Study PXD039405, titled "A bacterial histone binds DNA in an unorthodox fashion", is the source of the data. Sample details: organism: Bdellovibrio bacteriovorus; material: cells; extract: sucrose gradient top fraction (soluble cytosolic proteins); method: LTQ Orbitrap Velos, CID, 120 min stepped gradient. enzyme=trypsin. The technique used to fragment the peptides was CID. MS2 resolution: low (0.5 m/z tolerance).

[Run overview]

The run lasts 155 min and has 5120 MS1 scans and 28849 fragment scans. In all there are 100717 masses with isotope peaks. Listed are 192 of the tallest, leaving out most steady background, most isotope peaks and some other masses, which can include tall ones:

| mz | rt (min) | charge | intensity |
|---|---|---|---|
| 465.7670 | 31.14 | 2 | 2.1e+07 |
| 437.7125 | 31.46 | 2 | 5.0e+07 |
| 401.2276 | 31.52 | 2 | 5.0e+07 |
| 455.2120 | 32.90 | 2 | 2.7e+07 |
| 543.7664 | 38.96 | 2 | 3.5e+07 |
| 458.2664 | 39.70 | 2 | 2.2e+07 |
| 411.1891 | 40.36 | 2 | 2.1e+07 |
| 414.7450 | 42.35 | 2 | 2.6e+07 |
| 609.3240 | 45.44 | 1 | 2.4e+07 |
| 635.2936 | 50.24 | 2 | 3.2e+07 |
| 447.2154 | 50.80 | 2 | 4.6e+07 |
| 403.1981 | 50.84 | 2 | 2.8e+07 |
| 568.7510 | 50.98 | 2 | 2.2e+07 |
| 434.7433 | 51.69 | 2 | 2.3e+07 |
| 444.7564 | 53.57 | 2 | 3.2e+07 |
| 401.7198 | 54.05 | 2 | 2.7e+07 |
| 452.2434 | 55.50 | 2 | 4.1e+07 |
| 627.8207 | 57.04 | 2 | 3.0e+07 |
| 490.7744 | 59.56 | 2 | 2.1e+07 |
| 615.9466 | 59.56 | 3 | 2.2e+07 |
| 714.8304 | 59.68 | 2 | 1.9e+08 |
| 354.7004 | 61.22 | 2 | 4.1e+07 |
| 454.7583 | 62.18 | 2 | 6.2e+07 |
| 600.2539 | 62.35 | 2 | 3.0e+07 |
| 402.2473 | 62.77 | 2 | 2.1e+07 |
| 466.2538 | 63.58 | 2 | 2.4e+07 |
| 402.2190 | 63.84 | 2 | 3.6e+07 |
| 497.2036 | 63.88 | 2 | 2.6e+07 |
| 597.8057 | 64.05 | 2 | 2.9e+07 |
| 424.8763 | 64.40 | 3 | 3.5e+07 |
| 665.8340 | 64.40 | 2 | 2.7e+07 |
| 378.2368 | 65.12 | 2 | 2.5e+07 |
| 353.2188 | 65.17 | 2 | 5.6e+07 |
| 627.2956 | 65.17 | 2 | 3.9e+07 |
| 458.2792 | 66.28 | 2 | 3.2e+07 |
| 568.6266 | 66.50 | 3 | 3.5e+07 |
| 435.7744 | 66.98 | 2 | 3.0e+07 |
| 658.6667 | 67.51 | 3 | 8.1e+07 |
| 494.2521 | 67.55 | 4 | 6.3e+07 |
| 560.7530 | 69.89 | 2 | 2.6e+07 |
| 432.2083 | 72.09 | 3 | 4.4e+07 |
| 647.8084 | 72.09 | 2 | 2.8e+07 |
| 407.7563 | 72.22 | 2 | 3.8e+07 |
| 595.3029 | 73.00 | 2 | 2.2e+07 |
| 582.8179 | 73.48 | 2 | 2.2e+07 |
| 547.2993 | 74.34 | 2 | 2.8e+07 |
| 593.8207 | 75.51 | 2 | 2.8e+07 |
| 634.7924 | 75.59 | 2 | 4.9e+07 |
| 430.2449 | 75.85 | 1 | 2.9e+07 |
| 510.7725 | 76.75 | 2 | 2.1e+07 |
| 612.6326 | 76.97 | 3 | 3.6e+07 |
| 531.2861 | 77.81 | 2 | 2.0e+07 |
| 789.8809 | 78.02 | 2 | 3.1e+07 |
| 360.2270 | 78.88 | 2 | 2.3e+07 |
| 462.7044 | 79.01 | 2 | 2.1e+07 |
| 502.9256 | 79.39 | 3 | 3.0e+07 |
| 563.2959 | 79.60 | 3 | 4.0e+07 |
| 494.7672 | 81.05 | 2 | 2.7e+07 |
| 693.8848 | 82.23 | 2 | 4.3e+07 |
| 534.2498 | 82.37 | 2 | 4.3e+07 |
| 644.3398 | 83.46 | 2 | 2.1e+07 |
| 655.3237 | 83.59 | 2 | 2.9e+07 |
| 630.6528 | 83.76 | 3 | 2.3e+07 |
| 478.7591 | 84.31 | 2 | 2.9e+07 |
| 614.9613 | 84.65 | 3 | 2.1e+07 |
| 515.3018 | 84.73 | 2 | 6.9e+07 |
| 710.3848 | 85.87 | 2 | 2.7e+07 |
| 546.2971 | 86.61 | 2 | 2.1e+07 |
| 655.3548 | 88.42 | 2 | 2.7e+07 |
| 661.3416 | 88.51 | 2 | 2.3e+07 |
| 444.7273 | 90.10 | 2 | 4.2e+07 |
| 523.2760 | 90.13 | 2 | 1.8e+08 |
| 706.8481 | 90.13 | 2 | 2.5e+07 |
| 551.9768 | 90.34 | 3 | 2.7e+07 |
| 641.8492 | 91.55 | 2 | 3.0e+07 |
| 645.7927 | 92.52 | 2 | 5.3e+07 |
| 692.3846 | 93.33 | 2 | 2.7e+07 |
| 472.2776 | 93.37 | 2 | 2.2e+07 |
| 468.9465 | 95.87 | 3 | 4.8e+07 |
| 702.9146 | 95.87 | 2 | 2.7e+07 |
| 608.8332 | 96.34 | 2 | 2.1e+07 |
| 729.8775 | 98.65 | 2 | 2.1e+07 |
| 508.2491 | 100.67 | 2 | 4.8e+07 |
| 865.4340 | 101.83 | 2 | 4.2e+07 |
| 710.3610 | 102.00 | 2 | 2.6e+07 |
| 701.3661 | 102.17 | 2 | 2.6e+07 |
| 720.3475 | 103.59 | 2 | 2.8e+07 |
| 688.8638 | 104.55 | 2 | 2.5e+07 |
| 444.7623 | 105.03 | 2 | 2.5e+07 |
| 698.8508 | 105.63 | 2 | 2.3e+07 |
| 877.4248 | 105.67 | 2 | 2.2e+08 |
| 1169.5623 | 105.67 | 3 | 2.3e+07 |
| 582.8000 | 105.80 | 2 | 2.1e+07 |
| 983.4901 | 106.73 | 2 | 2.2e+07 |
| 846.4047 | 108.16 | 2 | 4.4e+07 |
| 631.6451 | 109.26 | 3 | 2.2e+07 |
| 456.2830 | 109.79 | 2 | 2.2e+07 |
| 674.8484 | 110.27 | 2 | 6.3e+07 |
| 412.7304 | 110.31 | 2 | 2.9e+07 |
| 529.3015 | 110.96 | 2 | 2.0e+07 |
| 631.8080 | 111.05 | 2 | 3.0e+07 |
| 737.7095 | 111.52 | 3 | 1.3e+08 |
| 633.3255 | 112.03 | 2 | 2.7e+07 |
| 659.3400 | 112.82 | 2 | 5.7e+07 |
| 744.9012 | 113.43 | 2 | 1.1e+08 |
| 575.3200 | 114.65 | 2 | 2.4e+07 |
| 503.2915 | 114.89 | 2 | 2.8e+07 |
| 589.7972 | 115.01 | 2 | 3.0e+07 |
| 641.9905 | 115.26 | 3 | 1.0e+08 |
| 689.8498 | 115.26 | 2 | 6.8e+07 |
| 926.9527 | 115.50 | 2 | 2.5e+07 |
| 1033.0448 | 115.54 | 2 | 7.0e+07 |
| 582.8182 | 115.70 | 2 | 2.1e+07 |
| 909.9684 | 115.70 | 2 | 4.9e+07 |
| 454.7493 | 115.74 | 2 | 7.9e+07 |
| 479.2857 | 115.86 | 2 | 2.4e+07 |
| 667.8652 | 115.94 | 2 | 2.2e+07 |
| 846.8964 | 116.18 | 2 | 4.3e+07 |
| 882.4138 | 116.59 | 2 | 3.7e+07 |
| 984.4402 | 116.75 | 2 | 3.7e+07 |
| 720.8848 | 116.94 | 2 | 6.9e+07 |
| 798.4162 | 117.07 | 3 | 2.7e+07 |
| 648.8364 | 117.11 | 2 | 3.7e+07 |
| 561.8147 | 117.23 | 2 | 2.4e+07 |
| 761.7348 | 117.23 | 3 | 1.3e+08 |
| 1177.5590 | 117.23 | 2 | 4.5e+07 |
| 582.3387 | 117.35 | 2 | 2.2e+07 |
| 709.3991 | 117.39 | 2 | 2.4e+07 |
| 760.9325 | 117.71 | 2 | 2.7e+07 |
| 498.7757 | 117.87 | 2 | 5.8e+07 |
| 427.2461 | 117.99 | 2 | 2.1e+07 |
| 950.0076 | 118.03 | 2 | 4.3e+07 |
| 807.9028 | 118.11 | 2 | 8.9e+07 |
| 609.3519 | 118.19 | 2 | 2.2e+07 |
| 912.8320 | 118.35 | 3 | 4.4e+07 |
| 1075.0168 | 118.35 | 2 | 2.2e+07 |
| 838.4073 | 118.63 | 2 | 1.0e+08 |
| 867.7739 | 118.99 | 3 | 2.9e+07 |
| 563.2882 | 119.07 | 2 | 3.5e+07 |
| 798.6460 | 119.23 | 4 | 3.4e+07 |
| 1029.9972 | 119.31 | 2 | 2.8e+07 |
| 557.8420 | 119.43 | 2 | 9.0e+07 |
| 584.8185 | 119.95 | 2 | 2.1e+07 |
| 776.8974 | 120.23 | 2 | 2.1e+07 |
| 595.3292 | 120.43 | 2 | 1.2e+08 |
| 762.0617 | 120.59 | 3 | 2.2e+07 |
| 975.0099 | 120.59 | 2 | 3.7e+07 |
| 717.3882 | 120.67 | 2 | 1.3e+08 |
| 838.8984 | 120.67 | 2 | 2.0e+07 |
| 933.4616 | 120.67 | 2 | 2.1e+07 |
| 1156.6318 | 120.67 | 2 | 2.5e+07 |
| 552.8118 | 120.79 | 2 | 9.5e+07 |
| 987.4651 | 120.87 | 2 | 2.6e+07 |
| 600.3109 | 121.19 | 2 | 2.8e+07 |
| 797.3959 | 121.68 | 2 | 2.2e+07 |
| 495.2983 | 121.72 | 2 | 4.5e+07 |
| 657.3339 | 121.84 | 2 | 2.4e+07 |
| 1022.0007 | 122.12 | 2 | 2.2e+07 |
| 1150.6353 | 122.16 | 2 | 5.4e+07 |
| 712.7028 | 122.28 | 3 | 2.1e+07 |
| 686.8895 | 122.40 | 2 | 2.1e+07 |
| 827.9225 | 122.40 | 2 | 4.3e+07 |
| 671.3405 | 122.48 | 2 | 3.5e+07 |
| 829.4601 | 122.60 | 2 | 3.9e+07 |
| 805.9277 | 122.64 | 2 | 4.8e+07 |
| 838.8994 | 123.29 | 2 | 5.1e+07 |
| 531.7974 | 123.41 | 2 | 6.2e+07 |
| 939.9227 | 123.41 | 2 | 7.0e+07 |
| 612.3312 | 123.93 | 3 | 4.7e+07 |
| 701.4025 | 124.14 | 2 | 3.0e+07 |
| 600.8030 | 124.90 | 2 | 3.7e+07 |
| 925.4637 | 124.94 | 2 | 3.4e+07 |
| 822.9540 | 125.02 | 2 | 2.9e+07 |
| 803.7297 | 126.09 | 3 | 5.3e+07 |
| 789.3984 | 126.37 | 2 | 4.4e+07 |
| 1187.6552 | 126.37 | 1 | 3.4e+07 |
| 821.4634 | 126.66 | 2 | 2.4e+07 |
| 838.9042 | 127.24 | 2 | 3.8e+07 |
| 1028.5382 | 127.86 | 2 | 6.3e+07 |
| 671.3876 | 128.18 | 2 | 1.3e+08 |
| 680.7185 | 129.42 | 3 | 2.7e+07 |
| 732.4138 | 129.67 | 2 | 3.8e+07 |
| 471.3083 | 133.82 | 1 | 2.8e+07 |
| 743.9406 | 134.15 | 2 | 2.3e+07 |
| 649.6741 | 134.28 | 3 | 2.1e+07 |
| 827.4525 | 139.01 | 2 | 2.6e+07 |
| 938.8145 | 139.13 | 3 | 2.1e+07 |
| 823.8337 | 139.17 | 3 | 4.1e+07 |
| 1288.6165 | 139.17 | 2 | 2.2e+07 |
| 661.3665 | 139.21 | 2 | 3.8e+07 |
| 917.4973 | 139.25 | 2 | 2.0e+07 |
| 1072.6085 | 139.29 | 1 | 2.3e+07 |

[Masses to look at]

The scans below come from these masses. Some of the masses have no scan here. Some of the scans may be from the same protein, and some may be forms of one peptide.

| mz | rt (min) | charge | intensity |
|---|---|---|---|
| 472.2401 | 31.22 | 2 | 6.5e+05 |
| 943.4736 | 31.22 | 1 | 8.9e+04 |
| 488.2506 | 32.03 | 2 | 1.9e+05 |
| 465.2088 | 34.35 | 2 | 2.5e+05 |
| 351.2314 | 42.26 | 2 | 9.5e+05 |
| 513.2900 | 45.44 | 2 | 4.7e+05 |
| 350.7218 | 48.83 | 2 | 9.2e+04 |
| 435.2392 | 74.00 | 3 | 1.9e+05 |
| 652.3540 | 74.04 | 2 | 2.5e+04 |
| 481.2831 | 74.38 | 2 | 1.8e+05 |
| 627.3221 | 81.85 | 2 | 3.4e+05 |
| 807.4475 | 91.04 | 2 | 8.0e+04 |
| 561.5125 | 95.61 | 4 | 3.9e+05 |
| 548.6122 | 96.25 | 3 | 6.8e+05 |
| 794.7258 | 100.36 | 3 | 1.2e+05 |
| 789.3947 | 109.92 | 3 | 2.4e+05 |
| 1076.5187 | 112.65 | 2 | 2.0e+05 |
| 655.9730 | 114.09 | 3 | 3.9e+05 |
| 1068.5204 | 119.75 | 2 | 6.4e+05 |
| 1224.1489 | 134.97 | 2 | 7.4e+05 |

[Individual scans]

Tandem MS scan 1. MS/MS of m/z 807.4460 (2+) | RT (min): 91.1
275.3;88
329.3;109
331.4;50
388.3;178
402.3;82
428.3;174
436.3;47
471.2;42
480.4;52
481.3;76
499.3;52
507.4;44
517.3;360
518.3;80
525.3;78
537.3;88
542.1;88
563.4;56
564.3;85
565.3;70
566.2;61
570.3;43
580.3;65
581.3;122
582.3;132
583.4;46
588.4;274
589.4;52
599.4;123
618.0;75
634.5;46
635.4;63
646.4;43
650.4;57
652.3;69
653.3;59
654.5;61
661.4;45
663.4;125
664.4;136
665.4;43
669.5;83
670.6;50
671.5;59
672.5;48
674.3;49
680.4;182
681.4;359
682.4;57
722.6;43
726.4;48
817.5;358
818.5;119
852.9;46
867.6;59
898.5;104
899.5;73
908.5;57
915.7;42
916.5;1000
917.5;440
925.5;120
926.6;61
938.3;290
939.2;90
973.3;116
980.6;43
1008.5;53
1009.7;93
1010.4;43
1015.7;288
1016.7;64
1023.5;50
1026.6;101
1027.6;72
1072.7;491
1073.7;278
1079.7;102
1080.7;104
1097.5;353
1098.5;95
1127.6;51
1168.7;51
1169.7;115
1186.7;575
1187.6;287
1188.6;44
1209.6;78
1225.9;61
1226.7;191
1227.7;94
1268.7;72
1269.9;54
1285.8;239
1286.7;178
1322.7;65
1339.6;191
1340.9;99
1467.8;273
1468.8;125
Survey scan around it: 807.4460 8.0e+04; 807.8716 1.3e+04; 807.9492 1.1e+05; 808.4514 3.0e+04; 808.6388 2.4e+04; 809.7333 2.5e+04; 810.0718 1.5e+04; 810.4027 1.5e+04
Leading candidate: SLQVNGVVQTAEIQK (confident)
Fragment assignments: y2 = 275.3, b3 = 329.3, y3 = 388.3, b4 = 428.3, y4 = 517.3, y4 13C = 518.3, b5-17 = 525.3, y5-18 = 570.3, b6-18 = 581.3, b6-17 = 582.3, b6-17 13C = 583.4, y5 = 588.4, y5 13C = 589.4, b6 = 599.4, y6-18 = 671.5, b7-18 = 680.4, b7-17 = 681.4, b7-17 13C = 682.4, y7 = 817.5, y7 13C = 818.5, y8-18 = 898.5, b9-17 = 908.5, y8 = 916.5, y8 13C = 917.5, b9 = 925.5, b9 13C = 926.6, b10-18 = 1008.5, y9 = 1015.7, y9 13C = 1016.7, b10 = 1026.6, b10 13C = 1027.6, y10 = 1072.7, y10 13C = 1073.7, b11-18 = 1079.7, b11-17 = 1080.7, b11 = 1097.5, b11 13C = 1098.5, y11-18 = 1168.7, y11-17 = 1169.7, y11 = 1186.7, y11 13C = 1187.6, b12-17 = 1209.6, b12 = 1226.7, b12 13C = 1227.7, y12-17 = 1268.7, y12-17 13C = 1269.9, y12 = 1285.8, y12 13C = 1286.7, b13-17 = 1322.7, b13 = 1339.6, b14 = 1467.8, b14 13C = 1468.8

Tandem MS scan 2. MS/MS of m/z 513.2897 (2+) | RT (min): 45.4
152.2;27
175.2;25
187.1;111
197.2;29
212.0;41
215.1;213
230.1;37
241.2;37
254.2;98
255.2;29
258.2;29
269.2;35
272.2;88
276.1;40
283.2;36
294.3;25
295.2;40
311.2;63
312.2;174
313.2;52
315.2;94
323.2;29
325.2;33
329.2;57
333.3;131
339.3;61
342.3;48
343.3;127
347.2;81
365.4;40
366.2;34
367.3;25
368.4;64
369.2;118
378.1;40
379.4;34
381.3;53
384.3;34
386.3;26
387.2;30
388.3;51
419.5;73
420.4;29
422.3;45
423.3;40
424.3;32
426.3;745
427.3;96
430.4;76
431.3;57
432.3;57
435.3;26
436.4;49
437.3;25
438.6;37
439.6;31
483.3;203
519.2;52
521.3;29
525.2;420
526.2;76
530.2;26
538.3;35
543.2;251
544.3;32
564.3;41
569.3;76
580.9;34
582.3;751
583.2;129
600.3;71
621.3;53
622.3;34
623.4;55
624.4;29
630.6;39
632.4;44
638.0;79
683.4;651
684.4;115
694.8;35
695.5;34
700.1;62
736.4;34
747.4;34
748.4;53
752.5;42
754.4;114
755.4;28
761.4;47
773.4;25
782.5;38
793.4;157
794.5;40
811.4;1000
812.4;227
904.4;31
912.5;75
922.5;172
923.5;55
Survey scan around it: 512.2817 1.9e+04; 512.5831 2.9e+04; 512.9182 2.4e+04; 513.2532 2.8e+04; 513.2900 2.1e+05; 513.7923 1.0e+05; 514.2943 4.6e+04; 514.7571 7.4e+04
Leading candidate: LTGATVGPGPR (confident)
Fragment assignments: y1 = 175.2, a2 = 187.1, b2 = 215.1, b3-18 or y2-18 = 254.2, y2 or b3 = 272.2, y3-18 = 311.2, y3-17 = 312.2, a4 = 315.2, b4-18 = 325.2, y3 = 329.2, y7-18^2+ = 333.3, b4 = 343.3, y4 = 426.3, y4 13C = 427.3, y5 = 483.3, b6-18 = 525.2, b6-18 13C = 526.2, b6 = 543.2, b6 13C = 544.3, y6 = 582.3, y6 13C = 583.2, b7 = 600.3, y7 = 683.4, y7 13C = 684.4, y8 or b9 = 754.4, y9-18 = 793.4, y9 = 811.4, y9 13C = 812.4, y10 = 912.5

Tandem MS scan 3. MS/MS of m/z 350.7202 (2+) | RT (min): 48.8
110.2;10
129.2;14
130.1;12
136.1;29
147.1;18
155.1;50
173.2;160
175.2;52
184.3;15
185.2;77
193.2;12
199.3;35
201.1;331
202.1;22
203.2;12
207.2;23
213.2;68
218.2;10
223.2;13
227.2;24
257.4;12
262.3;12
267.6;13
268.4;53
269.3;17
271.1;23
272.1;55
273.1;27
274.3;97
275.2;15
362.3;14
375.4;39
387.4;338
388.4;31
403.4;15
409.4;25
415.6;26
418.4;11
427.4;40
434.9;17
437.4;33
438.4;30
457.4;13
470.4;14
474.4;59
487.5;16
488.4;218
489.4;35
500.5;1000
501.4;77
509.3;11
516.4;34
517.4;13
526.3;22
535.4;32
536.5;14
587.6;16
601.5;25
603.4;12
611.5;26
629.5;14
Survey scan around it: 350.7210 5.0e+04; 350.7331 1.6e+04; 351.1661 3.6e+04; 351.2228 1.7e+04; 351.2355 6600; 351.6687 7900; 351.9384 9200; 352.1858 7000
Leading candidate: unknown

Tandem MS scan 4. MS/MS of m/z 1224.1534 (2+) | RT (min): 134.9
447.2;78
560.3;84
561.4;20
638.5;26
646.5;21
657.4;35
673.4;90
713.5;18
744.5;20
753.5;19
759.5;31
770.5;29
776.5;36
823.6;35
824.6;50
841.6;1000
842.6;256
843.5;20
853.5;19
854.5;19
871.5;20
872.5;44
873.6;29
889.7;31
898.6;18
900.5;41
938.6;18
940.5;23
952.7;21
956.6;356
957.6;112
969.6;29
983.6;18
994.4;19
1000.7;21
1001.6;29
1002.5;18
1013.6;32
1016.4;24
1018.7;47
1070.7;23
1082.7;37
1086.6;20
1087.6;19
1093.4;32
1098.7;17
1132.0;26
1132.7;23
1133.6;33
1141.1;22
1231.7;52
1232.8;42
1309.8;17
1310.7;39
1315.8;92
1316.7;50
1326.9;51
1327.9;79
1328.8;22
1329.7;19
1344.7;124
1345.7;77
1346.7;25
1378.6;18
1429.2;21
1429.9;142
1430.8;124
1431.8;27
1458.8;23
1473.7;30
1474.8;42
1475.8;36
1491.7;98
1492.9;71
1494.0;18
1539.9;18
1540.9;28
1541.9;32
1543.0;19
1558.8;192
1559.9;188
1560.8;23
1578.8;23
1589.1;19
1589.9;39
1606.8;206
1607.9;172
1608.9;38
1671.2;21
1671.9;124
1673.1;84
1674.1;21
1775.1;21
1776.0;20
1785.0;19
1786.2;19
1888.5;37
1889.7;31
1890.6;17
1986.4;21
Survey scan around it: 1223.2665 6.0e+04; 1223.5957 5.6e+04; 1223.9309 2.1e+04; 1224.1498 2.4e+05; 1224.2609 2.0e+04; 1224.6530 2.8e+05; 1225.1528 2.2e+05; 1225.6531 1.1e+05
Leading candidate: YVATNNLIENVIFDPALINEGK (confident)
Fragment assignments: y4 = 447.2, y5 = 560.3, y5 13C = 561.4, b6-17 = 646.5, y6 = 673.4, y7 = 744.5, b7-17 = 759.5, b7 = 776.5, y8-18 = 823.6, y8-17 = 824.6, y8 = 841.6, y8 13C = 842.6, b8-17 = 872.5, b8-17 13C = 873.6, y9 = 956.6, y9 13C = 957.6, b9-17 = 1001.6, b9-17 13C = 1002.5, b9 = 1018.7, b10 = 1132.7, b11 = 1231.7, b11 13C = 1232.8, y12 = 1315.8, b12 = 1344.7, b12 13C = 1345.7, y13 = 1429.9, y13 13C = 1430.8, b13-17 = 1474.8, b13-17 13C = 1475.8, b13 = 1491.7, b13 13C = 1492.9, y14-18 = 1540.9, y14-17 = 1541.9, y14-17 13C = 1543.0, y14 = 1558.8, y14 13C = 1559.9, b14-17 = 1589.9, b14 = 1606.8, b14 13C = 1607.9, y15 = 1671.9, y15 13C = 1673.1, b16 = 1775.1, b16 13C = 1776.0

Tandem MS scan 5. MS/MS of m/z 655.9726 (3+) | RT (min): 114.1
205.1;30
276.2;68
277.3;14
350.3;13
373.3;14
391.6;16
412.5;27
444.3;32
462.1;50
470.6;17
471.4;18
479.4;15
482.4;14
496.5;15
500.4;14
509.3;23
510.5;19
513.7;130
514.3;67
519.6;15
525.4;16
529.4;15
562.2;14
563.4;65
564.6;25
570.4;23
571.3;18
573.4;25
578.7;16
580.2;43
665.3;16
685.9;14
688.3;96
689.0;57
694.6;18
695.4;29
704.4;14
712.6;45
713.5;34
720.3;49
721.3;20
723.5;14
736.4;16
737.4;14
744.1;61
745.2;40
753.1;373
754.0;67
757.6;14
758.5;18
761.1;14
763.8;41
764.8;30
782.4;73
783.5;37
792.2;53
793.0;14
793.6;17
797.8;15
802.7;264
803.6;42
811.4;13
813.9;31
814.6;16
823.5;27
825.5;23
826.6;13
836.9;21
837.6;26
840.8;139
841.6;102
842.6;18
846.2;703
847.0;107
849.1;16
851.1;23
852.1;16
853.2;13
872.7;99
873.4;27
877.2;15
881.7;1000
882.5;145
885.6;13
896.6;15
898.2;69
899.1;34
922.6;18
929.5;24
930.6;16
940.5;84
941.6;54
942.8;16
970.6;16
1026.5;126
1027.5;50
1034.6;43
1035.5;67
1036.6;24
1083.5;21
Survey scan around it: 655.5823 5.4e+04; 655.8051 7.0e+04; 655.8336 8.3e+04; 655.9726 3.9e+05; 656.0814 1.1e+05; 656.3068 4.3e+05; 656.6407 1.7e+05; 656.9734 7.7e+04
Leading candidate: GFASVEIHVPFSDEEM(ox)R (confident)
Fragment assignments: b2 = 205.1, b3 = 276.2, b5-18 = 444.3, y8^2+ = 513.7, b6-18 = 573.4, y11^2+ = 688.3, y5 = 695.4, y12^2+ = 753.1, y6 = 782.4, y6 13C = 783.5, y13^2+ = 802.7, y14^2+ = 846.2, y15-18^2+ = 872.7, y15^2+ = 881.7, y7 = 929.5, y7 13C = 930.6, b9 = 940.5, b9 13C = 941.6, y8 = 1026.5, y8 13C = 1027.5

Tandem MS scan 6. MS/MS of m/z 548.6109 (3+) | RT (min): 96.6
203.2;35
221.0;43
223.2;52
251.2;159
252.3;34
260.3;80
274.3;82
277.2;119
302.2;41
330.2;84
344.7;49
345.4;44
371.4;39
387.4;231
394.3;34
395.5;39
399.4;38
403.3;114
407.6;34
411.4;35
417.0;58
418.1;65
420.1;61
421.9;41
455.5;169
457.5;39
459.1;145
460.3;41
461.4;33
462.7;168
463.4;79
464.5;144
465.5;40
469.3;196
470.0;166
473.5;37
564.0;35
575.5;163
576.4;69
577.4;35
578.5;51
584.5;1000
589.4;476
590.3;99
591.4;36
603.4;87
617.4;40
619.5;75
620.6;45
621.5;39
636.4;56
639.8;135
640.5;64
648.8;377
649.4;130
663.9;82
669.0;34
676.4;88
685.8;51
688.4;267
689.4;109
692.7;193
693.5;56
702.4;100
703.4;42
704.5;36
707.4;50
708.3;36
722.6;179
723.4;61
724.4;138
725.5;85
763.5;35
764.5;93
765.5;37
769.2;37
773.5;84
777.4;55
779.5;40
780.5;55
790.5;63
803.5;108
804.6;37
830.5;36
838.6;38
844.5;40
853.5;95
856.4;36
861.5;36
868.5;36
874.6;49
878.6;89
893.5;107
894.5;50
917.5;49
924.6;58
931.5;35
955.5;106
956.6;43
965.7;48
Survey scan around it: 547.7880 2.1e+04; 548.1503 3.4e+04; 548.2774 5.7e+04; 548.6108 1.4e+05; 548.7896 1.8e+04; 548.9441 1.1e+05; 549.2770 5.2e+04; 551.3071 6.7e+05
Leading candidate: EAFELHSGPGMVEIK (confident)
Fragment assignments: y2 = 260.3, b3-18 = 330.2, y7^2+ = 387.4, b4-18 or y9^2+ = 459.1, y11-18^2+ = 575.5, y11^2+ = 584.5, y12^2+ = 648.8, y6 = 676.4, y13^2+ = 722.6, y7 = 773.5, y8 = 830.5, y9 = 917.5

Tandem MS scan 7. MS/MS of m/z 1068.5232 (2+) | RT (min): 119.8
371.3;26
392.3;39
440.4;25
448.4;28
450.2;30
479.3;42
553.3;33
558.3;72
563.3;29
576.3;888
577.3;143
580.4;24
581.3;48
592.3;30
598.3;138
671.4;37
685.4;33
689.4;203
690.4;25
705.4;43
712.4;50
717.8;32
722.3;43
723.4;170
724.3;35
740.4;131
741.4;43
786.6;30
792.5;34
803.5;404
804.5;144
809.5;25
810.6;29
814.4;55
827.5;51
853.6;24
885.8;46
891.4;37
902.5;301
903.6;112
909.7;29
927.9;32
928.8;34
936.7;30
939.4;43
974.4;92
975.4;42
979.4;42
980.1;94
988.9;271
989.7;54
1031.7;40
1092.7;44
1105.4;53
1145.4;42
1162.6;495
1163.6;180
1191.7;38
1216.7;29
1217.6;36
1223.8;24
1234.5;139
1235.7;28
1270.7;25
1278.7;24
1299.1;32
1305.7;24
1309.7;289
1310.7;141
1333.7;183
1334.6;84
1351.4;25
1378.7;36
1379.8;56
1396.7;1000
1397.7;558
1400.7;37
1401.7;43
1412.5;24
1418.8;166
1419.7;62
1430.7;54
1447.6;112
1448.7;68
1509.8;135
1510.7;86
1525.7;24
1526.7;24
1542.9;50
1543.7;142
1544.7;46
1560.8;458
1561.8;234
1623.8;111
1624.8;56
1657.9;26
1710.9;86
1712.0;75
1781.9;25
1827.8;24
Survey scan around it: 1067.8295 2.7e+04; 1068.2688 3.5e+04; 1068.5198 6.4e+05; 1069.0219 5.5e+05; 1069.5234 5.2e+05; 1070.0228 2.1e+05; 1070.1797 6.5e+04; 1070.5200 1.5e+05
Leading candidate: AAPDASNISFMEVNLPSTGSK (confident)
Fragment assignments: y4 = 392.3, y5 = 479.3, y6-18 = 558.3, y6 = 576.3, y6 13C = 577.3, y7-18 = 671.4, y7 = 689.4, y7 13C = 690.4, a8 = 712.4, b8-18 = 722.3, b8-17 = 723.4, b8-17 13C = 724.3, b8 = 740.4, b8 13C = 741.4, y8 = 803.5, y8 13C = 804.5, b9-18 = 809.5, b9 = 827.5, y9 = 902.5, y9 13C = 903.6, b10 = 974.4, b10 13C = 975.4, y10 = 1031.7, b11 = 1105.4, y11 = 1162.6, y11 13C = 1163.6, b12-17 = 1217.6, b12 = 1234.5, b12 13C = 1235.7, a13 = 1305.7, y12 = 1309.7, y12 13C = 1310.7, b13 = 1333.7, b13 13C = 1334.6, y13-18 = 1378.7, y13 = 1396.7, y13 13C = 1397.7, b14-17 = 1430.7, b14 = 1447.6, b14 13C = 1448.7, y14 = 1509.8, y14 13C = 1510.7, b15-17 = 1543.7, b15-17 13C = 1544.7, b15 = 1560.8, b15 13C = 1561.8, y15 = 1623.8, y15 13C = 1624.8, b16 = 1657.9, y16 = 1710.9, y16 13C = 1712.0, y17 = 1781.9, b18-18 = 1827.8

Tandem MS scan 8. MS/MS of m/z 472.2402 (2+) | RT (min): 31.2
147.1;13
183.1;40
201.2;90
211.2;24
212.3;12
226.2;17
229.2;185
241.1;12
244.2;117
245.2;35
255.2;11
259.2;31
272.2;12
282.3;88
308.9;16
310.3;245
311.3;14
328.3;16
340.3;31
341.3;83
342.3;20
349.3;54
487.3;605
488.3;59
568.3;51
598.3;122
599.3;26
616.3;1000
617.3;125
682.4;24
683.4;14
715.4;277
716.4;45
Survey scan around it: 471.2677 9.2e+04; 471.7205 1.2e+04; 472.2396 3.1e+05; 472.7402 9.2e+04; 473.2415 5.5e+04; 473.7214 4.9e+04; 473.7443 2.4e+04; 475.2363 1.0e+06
Leading candidate: EVVEENPK (confident)
Fragment assignments: y1 = 147.1, a2 = 201.2, b2-18 = 211.2, b2 = 229.2, y2 = 244.2, b3-18 = 310.3, y3-18 = 340.3, y3-17 = 341.3, y6-18^2+ = 349.3, y4 = 487.3, y4 13C = 488.3, b5-18 = 568.3, y5-18 = 598.3, y5 = 616.3, y5 13C = 617.3, b6-18 = 682.4, y6 = 715.4, y6 13C = 716.4

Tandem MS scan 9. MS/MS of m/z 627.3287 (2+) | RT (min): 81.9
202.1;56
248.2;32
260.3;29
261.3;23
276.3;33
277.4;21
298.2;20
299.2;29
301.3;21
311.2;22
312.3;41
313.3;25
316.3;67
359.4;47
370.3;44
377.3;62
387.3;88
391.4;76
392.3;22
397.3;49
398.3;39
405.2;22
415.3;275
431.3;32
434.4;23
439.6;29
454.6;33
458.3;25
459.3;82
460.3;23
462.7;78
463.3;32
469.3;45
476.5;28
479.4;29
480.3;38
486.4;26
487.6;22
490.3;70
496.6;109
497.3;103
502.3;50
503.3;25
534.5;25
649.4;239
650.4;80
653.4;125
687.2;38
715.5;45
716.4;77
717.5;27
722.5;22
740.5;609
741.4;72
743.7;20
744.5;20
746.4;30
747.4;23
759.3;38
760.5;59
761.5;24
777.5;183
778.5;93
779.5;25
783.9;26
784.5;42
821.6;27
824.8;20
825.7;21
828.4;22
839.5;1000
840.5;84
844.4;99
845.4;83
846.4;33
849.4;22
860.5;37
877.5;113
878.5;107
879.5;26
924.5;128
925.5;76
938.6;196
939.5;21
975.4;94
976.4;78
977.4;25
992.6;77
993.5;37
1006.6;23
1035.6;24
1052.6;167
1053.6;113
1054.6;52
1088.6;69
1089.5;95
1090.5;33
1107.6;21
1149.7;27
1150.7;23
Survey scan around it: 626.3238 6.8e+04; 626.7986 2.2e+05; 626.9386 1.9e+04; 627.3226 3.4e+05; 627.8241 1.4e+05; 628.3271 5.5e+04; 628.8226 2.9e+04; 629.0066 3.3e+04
Leading candidate: NSNVVSYIETK (probable)
Fragment assignments: b2 = 202.1, y2 = 248.2, b3-18 = 298.2, b3-17 = 299.2, b3 = 316.3, y3 = 377.3, a4 = 387.3, b4-18 = 397.3, b4 = 415.3, a5 = 486.4, y4 = 490.3, b5-17 = 497.3, y5 = 653.4, y6 = 740.5, y6 13C = 741.4, b7-18 = 746.4, y7-18 = 821.6, y7 = 839.5, y7 13C = 840.5, b8-17 = 860.5, b8 = 877.5, y8 = 938.6, y8 13C = 939.5, b9 = 1006.6, y9 = 1052.6, y9 13C = 1053.6, b10-18 = 1089.5, b10 = 1107.6

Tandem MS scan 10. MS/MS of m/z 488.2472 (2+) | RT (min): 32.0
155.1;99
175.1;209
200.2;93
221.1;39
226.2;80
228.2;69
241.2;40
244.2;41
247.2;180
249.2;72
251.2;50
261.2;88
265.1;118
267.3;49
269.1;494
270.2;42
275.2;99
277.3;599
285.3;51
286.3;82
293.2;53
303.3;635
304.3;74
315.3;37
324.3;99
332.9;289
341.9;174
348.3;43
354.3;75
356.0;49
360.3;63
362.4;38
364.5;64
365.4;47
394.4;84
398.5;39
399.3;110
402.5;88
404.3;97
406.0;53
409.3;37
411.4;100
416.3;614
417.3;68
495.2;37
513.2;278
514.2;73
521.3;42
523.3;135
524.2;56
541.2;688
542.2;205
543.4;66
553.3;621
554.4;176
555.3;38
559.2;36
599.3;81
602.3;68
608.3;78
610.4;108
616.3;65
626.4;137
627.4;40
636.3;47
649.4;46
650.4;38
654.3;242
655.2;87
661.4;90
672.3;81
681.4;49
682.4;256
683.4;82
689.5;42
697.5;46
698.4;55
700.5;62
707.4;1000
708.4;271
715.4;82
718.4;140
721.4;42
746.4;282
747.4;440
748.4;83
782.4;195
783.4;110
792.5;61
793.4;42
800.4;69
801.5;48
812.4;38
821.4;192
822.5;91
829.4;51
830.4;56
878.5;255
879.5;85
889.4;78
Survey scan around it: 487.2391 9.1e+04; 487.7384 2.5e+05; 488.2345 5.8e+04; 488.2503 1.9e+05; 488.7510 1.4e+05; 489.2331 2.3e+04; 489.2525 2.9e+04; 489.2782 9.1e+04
Leading candidate: PGNPSYVNK (confident)
Fragment assignments: b2 = 155.1, a3 = 241.2, y2-17 = 244.2, b3-18 = 251.2, y2 = 261.2, b3 = 269.1, b4-18 = 348.3, y3 = 360.3, y7^2+ = 411.4, y4 = 523.3, y4 13C = 524.2, b6-17 = 599.3, y5 = 610.4, b6 = 616.3, b7-17 = 698.4, y6 = 707.4, y6 13C = 708.4, b7 = 715.4, b8-17 = 812.4, y7 = 821.4, y7 13C = 822.5, b8 = 829.4, y8 = 878.5, y8 13C = 879.5

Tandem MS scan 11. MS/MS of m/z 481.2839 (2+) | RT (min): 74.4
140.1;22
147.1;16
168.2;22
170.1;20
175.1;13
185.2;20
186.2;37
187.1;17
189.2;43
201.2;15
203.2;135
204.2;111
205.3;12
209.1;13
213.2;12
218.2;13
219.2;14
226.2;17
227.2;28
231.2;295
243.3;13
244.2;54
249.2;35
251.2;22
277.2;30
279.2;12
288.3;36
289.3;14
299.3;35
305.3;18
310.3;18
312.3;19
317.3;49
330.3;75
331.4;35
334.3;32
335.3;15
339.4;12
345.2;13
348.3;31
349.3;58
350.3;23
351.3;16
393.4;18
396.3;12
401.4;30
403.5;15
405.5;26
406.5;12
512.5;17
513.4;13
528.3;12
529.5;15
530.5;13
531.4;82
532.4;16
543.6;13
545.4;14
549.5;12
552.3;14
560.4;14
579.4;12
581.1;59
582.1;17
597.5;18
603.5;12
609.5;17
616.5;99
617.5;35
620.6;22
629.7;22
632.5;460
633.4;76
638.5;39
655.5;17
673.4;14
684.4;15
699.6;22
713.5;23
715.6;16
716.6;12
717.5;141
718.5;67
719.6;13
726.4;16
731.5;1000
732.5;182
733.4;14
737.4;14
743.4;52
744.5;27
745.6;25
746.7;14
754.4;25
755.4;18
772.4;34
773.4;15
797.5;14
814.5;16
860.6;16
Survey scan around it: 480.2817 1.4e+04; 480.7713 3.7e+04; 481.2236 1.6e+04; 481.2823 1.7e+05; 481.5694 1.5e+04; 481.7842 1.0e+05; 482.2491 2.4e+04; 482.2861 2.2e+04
Leading candidate: TEVTSILAK (confident)
Fragment assignments: a2 = 203.2, b2 = 231.2, b3 = 330.3, y5 = 531.4, y5 13C = 532.4, y6 = 632.5, y6 13C = 633.4, y7-18 = 713.5, y7 = 731.5, y7 13C = 732.5, b7 = 744.5

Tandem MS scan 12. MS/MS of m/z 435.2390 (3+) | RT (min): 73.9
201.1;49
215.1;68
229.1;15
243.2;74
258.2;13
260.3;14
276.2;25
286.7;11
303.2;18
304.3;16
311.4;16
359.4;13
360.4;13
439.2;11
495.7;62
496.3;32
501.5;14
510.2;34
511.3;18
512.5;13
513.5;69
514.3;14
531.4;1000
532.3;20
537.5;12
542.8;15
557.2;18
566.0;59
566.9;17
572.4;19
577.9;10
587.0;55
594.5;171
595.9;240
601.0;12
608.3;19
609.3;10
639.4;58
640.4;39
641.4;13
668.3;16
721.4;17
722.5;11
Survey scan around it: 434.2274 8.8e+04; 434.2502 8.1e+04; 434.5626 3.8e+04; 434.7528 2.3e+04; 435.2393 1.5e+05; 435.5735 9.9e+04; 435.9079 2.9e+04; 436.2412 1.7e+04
Leading candidate: LEALASFGPDRK (confident)
Fragment assignments: a2 = 215.1, b2 = 243.2, y9^2+ = 495.7, y10^2+ = 531.4, y11-18^2+ = 587.0, y11^2+ = 595.9

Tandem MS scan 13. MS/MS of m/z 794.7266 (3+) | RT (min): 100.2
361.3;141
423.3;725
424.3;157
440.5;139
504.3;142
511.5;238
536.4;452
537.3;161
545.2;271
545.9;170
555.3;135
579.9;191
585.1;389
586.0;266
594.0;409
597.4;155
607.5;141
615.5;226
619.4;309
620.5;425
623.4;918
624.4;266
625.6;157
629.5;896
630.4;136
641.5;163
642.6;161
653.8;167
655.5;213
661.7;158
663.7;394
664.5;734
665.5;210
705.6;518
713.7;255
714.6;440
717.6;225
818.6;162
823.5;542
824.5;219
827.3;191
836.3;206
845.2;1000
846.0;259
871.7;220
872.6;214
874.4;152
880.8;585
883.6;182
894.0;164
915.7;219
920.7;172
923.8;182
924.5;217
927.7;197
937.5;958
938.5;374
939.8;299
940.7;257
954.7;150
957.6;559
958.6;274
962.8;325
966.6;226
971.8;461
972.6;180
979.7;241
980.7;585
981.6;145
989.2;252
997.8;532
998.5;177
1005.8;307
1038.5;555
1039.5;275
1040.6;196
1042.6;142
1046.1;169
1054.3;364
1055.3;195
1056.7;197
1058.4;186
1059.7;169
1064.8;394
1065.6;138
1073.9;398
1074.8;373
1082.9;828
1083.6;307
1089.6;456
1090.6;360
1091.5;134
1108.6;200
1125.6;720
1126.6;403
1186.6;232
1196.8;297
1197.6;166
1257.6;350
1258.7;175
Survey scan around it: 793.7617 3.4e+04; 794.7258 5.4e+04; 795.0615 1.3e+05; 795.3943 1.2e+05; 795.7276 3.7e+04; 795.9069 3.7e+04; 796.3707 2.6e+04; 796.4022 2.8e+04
Leading candidate: AM(ox)GLDDKPITQASTNEASIFTR (confident)
Fragment assignments: a4 = 361.3, y3 = 423.3, y3 13C = 424.3, b5 = 504.3, y4 = 536.4, y4 13C = 537.3, b11^2+ = 594.0, b6 = 619.4, y5 = 623.4, y5 13C = 624.4, b12^2+ = 629.5, y13^2+ = 713.7, y15^2+ = 818.6, y7 = 823.5, y7 13C = 824.5, b16^2+ = 845.2, b17^2+ = 880.8, y8 = 937.5, y8 13C = 938.5, b9 = 957.6, b9 13C = 958.6, b19^2+ = 980.7, y18^2+ = 997.8, y9 = 1038.5, y9 13C = 1039.5, y19^2+ or b20^2+ = 1054.3, y20^2+ = 1082.9, y10 = 1125.6, y10 13C = 1126.6, b11 = 1186.6, b12 = 1257.6, b12 13C = 1258.7

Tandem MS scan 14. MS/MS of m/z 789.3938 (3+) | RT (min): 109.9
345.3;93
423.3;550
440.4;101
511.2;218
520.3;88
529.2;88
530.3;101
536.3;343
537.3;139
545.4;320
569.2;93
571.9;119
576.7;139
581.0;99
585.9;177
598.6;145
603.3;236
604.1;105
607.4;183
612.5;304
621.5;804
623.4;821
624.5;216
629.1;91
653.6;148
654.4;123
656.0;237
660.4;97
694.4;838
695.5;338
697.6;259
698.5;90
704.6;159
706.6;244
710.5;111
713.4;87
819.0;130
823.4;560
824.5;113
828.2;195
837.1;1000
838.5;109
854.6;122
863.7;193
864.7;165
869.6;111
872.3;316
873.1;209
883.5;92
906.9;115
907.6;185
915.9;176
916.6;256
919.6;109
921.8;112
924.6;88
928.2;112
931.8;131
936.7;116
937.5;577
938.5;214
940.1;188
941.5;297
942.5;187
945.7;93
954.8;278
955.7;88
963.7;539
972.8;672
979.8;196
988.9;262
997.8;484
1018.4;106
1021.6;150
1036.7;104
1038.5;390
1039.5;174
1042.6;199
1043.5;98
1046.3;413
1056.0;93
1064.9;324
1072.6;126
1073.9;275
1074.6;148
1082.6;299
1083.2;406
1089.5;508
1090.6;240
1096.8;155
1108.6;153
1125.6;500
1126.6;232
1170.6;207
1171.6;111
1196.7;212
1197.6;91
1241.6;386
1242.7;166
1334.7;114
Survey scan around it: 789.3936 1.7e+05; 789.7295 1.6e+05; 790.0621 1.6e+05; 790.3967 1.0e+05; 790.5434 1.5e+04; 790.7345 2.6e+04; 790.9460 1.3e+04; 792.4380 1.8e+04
Relative to scan 13, the neutral mass is about 16.00 Da lighter. Shared peaks include scan 13's y4, y5, y7, y8, y9, y10, y18^2+ and y20^2+. Moved by the same mass, divided by the ion's charge: that scan's b6 to 603.3, b9 to 941.5, b11 to 1170.6, b11^2+ to 585.9, b12 to 1241.6.
Leading candidate: AMGLDDKPITQASTNEASIFTR (confident)
Fragment assignments: y3 = 423.3, y4 = 536.3, y4 13C = 537.3, b11^2+ = 585.9, b6 = 603.3, b12-18^2+ = 612.5, b12^2+ = 621.5, y5 = 623.4, y5 13C = 624.5, y6 = 694.4, y6 13C = 695.5, y13^2+ or b7-18 = 713.4, y7 = 823.4, y7 13C = 824.5, b16^2+ = 837.1, b17^2+ = 872.3, b18^2+ = 915.9, y8 = 937.5, y8 13C = 938.5, y17^2+ = 940.1, b9 = 941.5, b9 13C = 942.5, b19^2+ = 972.8, y18^2+ = 997.8, y9 = 1038.5, y9 13C = 1039.5, b10 = 1042.6, b10 13C = 1043.5, b20^2+ = 1046.3, y20^2+ = 1082.6, b21^2+ = 1096.8, y10-17 = 1108.6, y10 = 1125.6, y10 13C = 1126.6, b11 = 1170.6, b11 13C = 1171.6, y11 = 1196.7, y11 13C = 1197.6, b12 = 1241.6, b12 13C = 1242.7

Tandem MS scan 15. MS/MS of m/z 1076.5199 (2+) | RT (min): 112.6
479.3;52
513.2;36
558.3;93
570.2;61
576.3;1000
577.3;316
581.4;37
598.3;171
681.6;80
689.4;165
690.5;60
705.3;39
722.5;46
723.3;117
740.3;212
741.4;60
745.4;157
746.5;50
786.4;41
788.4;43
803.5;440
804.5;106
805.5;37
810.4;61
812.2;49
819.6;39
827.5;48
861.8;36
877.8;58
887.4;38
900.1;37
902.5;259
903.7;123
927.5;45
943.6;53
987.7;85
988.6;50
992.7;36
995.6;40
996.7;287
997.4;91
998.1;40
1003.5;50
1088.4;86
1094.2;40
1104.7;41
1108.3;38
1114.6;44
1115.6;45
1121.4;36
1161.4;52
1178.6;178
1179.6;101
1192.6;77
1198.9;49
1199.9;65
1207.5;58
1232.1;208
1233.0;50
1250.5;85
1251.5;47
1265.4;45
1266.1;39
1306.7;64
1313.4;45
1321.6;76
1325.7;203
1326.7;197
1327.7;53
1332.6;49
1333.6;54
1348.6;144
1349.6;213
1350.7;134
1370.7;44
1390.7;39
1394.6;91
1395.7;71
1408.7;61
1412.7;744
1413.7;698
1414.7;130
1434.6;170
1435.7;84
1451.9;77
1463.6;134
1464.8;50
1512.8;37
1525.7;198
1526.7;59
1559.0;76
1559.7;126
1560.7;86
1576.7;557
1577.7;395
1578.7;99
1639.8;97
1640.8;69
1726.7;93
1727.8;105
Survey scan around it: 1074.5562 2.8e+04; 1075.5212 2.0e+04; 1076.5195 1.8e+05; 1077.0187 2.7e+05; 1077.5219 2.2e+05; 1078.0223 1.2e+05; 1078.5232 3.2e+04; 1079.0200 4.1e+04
Relative to scan 7, this peptide measures about 15.99 Da heavier. The peaks in common include that scan's b8, b9, y5, y6, y7, y8 and y9. Moved by the same mass: that scan's b11 to 1121.4, b12 to 1250.5, b13 to 1349.6, b14 to 1463.6, b15 to 1576.7.
Leading candidate: AAPDASNISFM(ox)EVNLPSTGSK (confident)
Fragment assignments: y5 = 479.3, b6 = 513.2, y6-18 = 558.3, y6 = 576.3, y6 13C = 577.3, y7 = 689.4, y7 13C = 690.5, b8-18 = 722.5, b8-17 = 723.3, b8 = 740.3, b8 13C = 741.4, y8-17 = 786.4, y8 = 803.5, y8 13C = 804.5, b9-17 = 810.4, b9 = 827.5, y9 = 902.5, y9 13C = 903.7, y19-18^2+ = 996.7, b11 = 1121.4, y11 = 1178.6, y11 13C = 1179.6, b12 = 1250.5, b12 13C = 1251.5, a13 = 1321.6, y12 = 1325.7, y12 13C = 1326.7, b13-17 = 1332.6, b13 = 1349.6, b13 13C = 1350.7, y13-18 = 1394.6, y13 = 1412.7, y13 13C = 1413.7, b14 = 1463.6, b14 13C = 1464.8, y14 = 1525.7, y14 13C = 1526.7, b15-17 = 1559.7, b15-17 13C = 1560.7, b15 = 1576.7, b15 13C = 1577.7, y15 = 1639.8, y15 13C = 1640.8, y16 = 1726.7, y16 13C = 1727.8

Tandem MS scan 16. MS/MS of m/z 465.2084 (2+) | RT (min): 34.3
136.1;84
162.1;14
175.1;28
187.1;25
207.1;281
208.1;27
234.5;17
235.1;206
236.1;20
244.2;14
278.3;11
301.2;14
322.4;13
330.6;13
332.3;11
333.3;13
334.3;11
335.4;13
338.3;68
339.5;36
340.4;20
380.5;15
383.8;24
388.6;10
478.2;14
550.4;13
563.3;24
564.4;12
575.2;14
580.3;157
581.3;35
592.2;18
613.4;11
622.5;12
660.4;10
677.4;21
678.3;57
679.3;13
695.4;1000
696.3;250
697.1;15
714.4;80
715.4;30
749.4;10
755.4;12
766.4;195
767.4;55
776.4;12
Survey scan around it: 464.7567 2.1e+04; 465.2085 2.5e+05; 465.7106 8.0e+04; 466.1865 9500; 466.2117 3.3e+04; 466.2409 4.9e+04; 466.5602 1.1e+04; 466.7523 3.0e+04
Leading candidate: YADQNYR (confident)
Fragment assignments: y1 = 175.1, a2 = 207.1, b2 = 235.1, y2 = 338.3, y6^2+ = 383.8, y4-17 = 563.3, y4-17 13C = 564.4, y4 = 580.3, y4 13C = 581.3, y5-18 = 677.4, y5-17 = 678.3, y5-17 13C = 679.3, y5 = 695.4, y5 13C = 696.3, y6 = 766.4, y6 13C = 767.4

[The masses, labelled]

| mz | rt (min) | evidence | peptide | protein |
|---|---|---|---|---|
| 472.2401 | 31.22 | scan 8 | EVVEENPK | Cytochrome c domain-containing protein (Q6MK82) |
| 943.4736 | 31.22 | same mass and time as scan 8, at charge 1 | EVVEENPK | Cytochrome c domain-containing protein (Q6MK82) |
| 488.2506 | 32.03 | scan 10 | PGNPSYVNK | Cytochrome c domain-containing protein (Q6MK82) |
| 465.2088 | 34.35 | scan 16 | YADQNYR | Uncharacterized protein (Q6MNP4) |
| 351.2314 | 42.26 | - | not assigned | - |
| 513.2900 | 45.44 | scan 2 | LTGATVGPGPR | Cytochrome c domain-containing protein (Q6MK82) |
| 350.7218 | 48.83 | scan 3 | not assigned | - |
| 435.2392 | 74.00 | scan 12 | LEALASFGPDRK | dapE |
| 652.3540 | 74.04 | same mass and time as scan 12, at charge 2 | LEALASFGPDRK | dapE |
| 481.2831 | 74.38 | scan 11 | TEVTSILAK | dapE |
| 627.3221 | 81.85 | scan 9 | NSNVVSYIETK | Uncharacterized protein (Q6MNP4) |
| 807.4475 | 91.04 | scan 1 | SLQVNGVVQTAEIQK | Cytochrome c domain-containing protein (Q6MK82) |
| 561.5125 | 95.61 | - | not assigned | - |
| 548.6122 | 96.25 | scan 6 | EAFELHSGPGMVEIK | FHA domain-containing protein (Q6MRP4) |
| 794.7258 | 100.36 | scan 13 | AM(ox)GLDDKPITQASTNEASIFTR | dapE |
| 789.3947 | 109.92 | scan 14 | AMGLDDKPITQASTNEASIFTR | dapE |
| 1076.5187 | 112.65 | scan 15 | AAPDASNISFM(ox)EVNLPSTGSK | Cytochrome c domain-containing protein (Q6MK82) |
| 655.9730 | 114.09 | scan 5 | GFASVEIHVPFSDEEM(ox)R | dapE |
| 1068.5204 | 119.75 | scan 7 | AAPDASNISFMEVNLPSTGSK | Cytochrome c domain-containing protein (Q6MK82) |
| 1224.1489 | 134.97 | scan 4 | YVATNNLIENVIFDPALINEGK | Cytochrome c domain-containing protein (Q6MK82) |

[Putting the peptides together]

- Scans 1, 2, 4, 7, 8, 10 and 15: 6 peptides of Cytochrome c domain-containing protein (Bd2528, Q6MK82). These scans cover residues 86-94, 142-162, 177-191, 241-270 and 322-332 of its 356 residues.
- Scans 5, 11, 12, 13 and 14: 4 peptides of Succinyl-diaminopimelate desuccinylase (dapE, Q6MRF8). These scans cover residues 117-128, 178-194, 366-374 and 382-403 of its 448 residues.
- Scans 9 and 16: 2 peptides of Uncharacterized protein (Bd1199, Q6MNP4). These scans cover residues 2-12 and 89-95 of its 121 residues.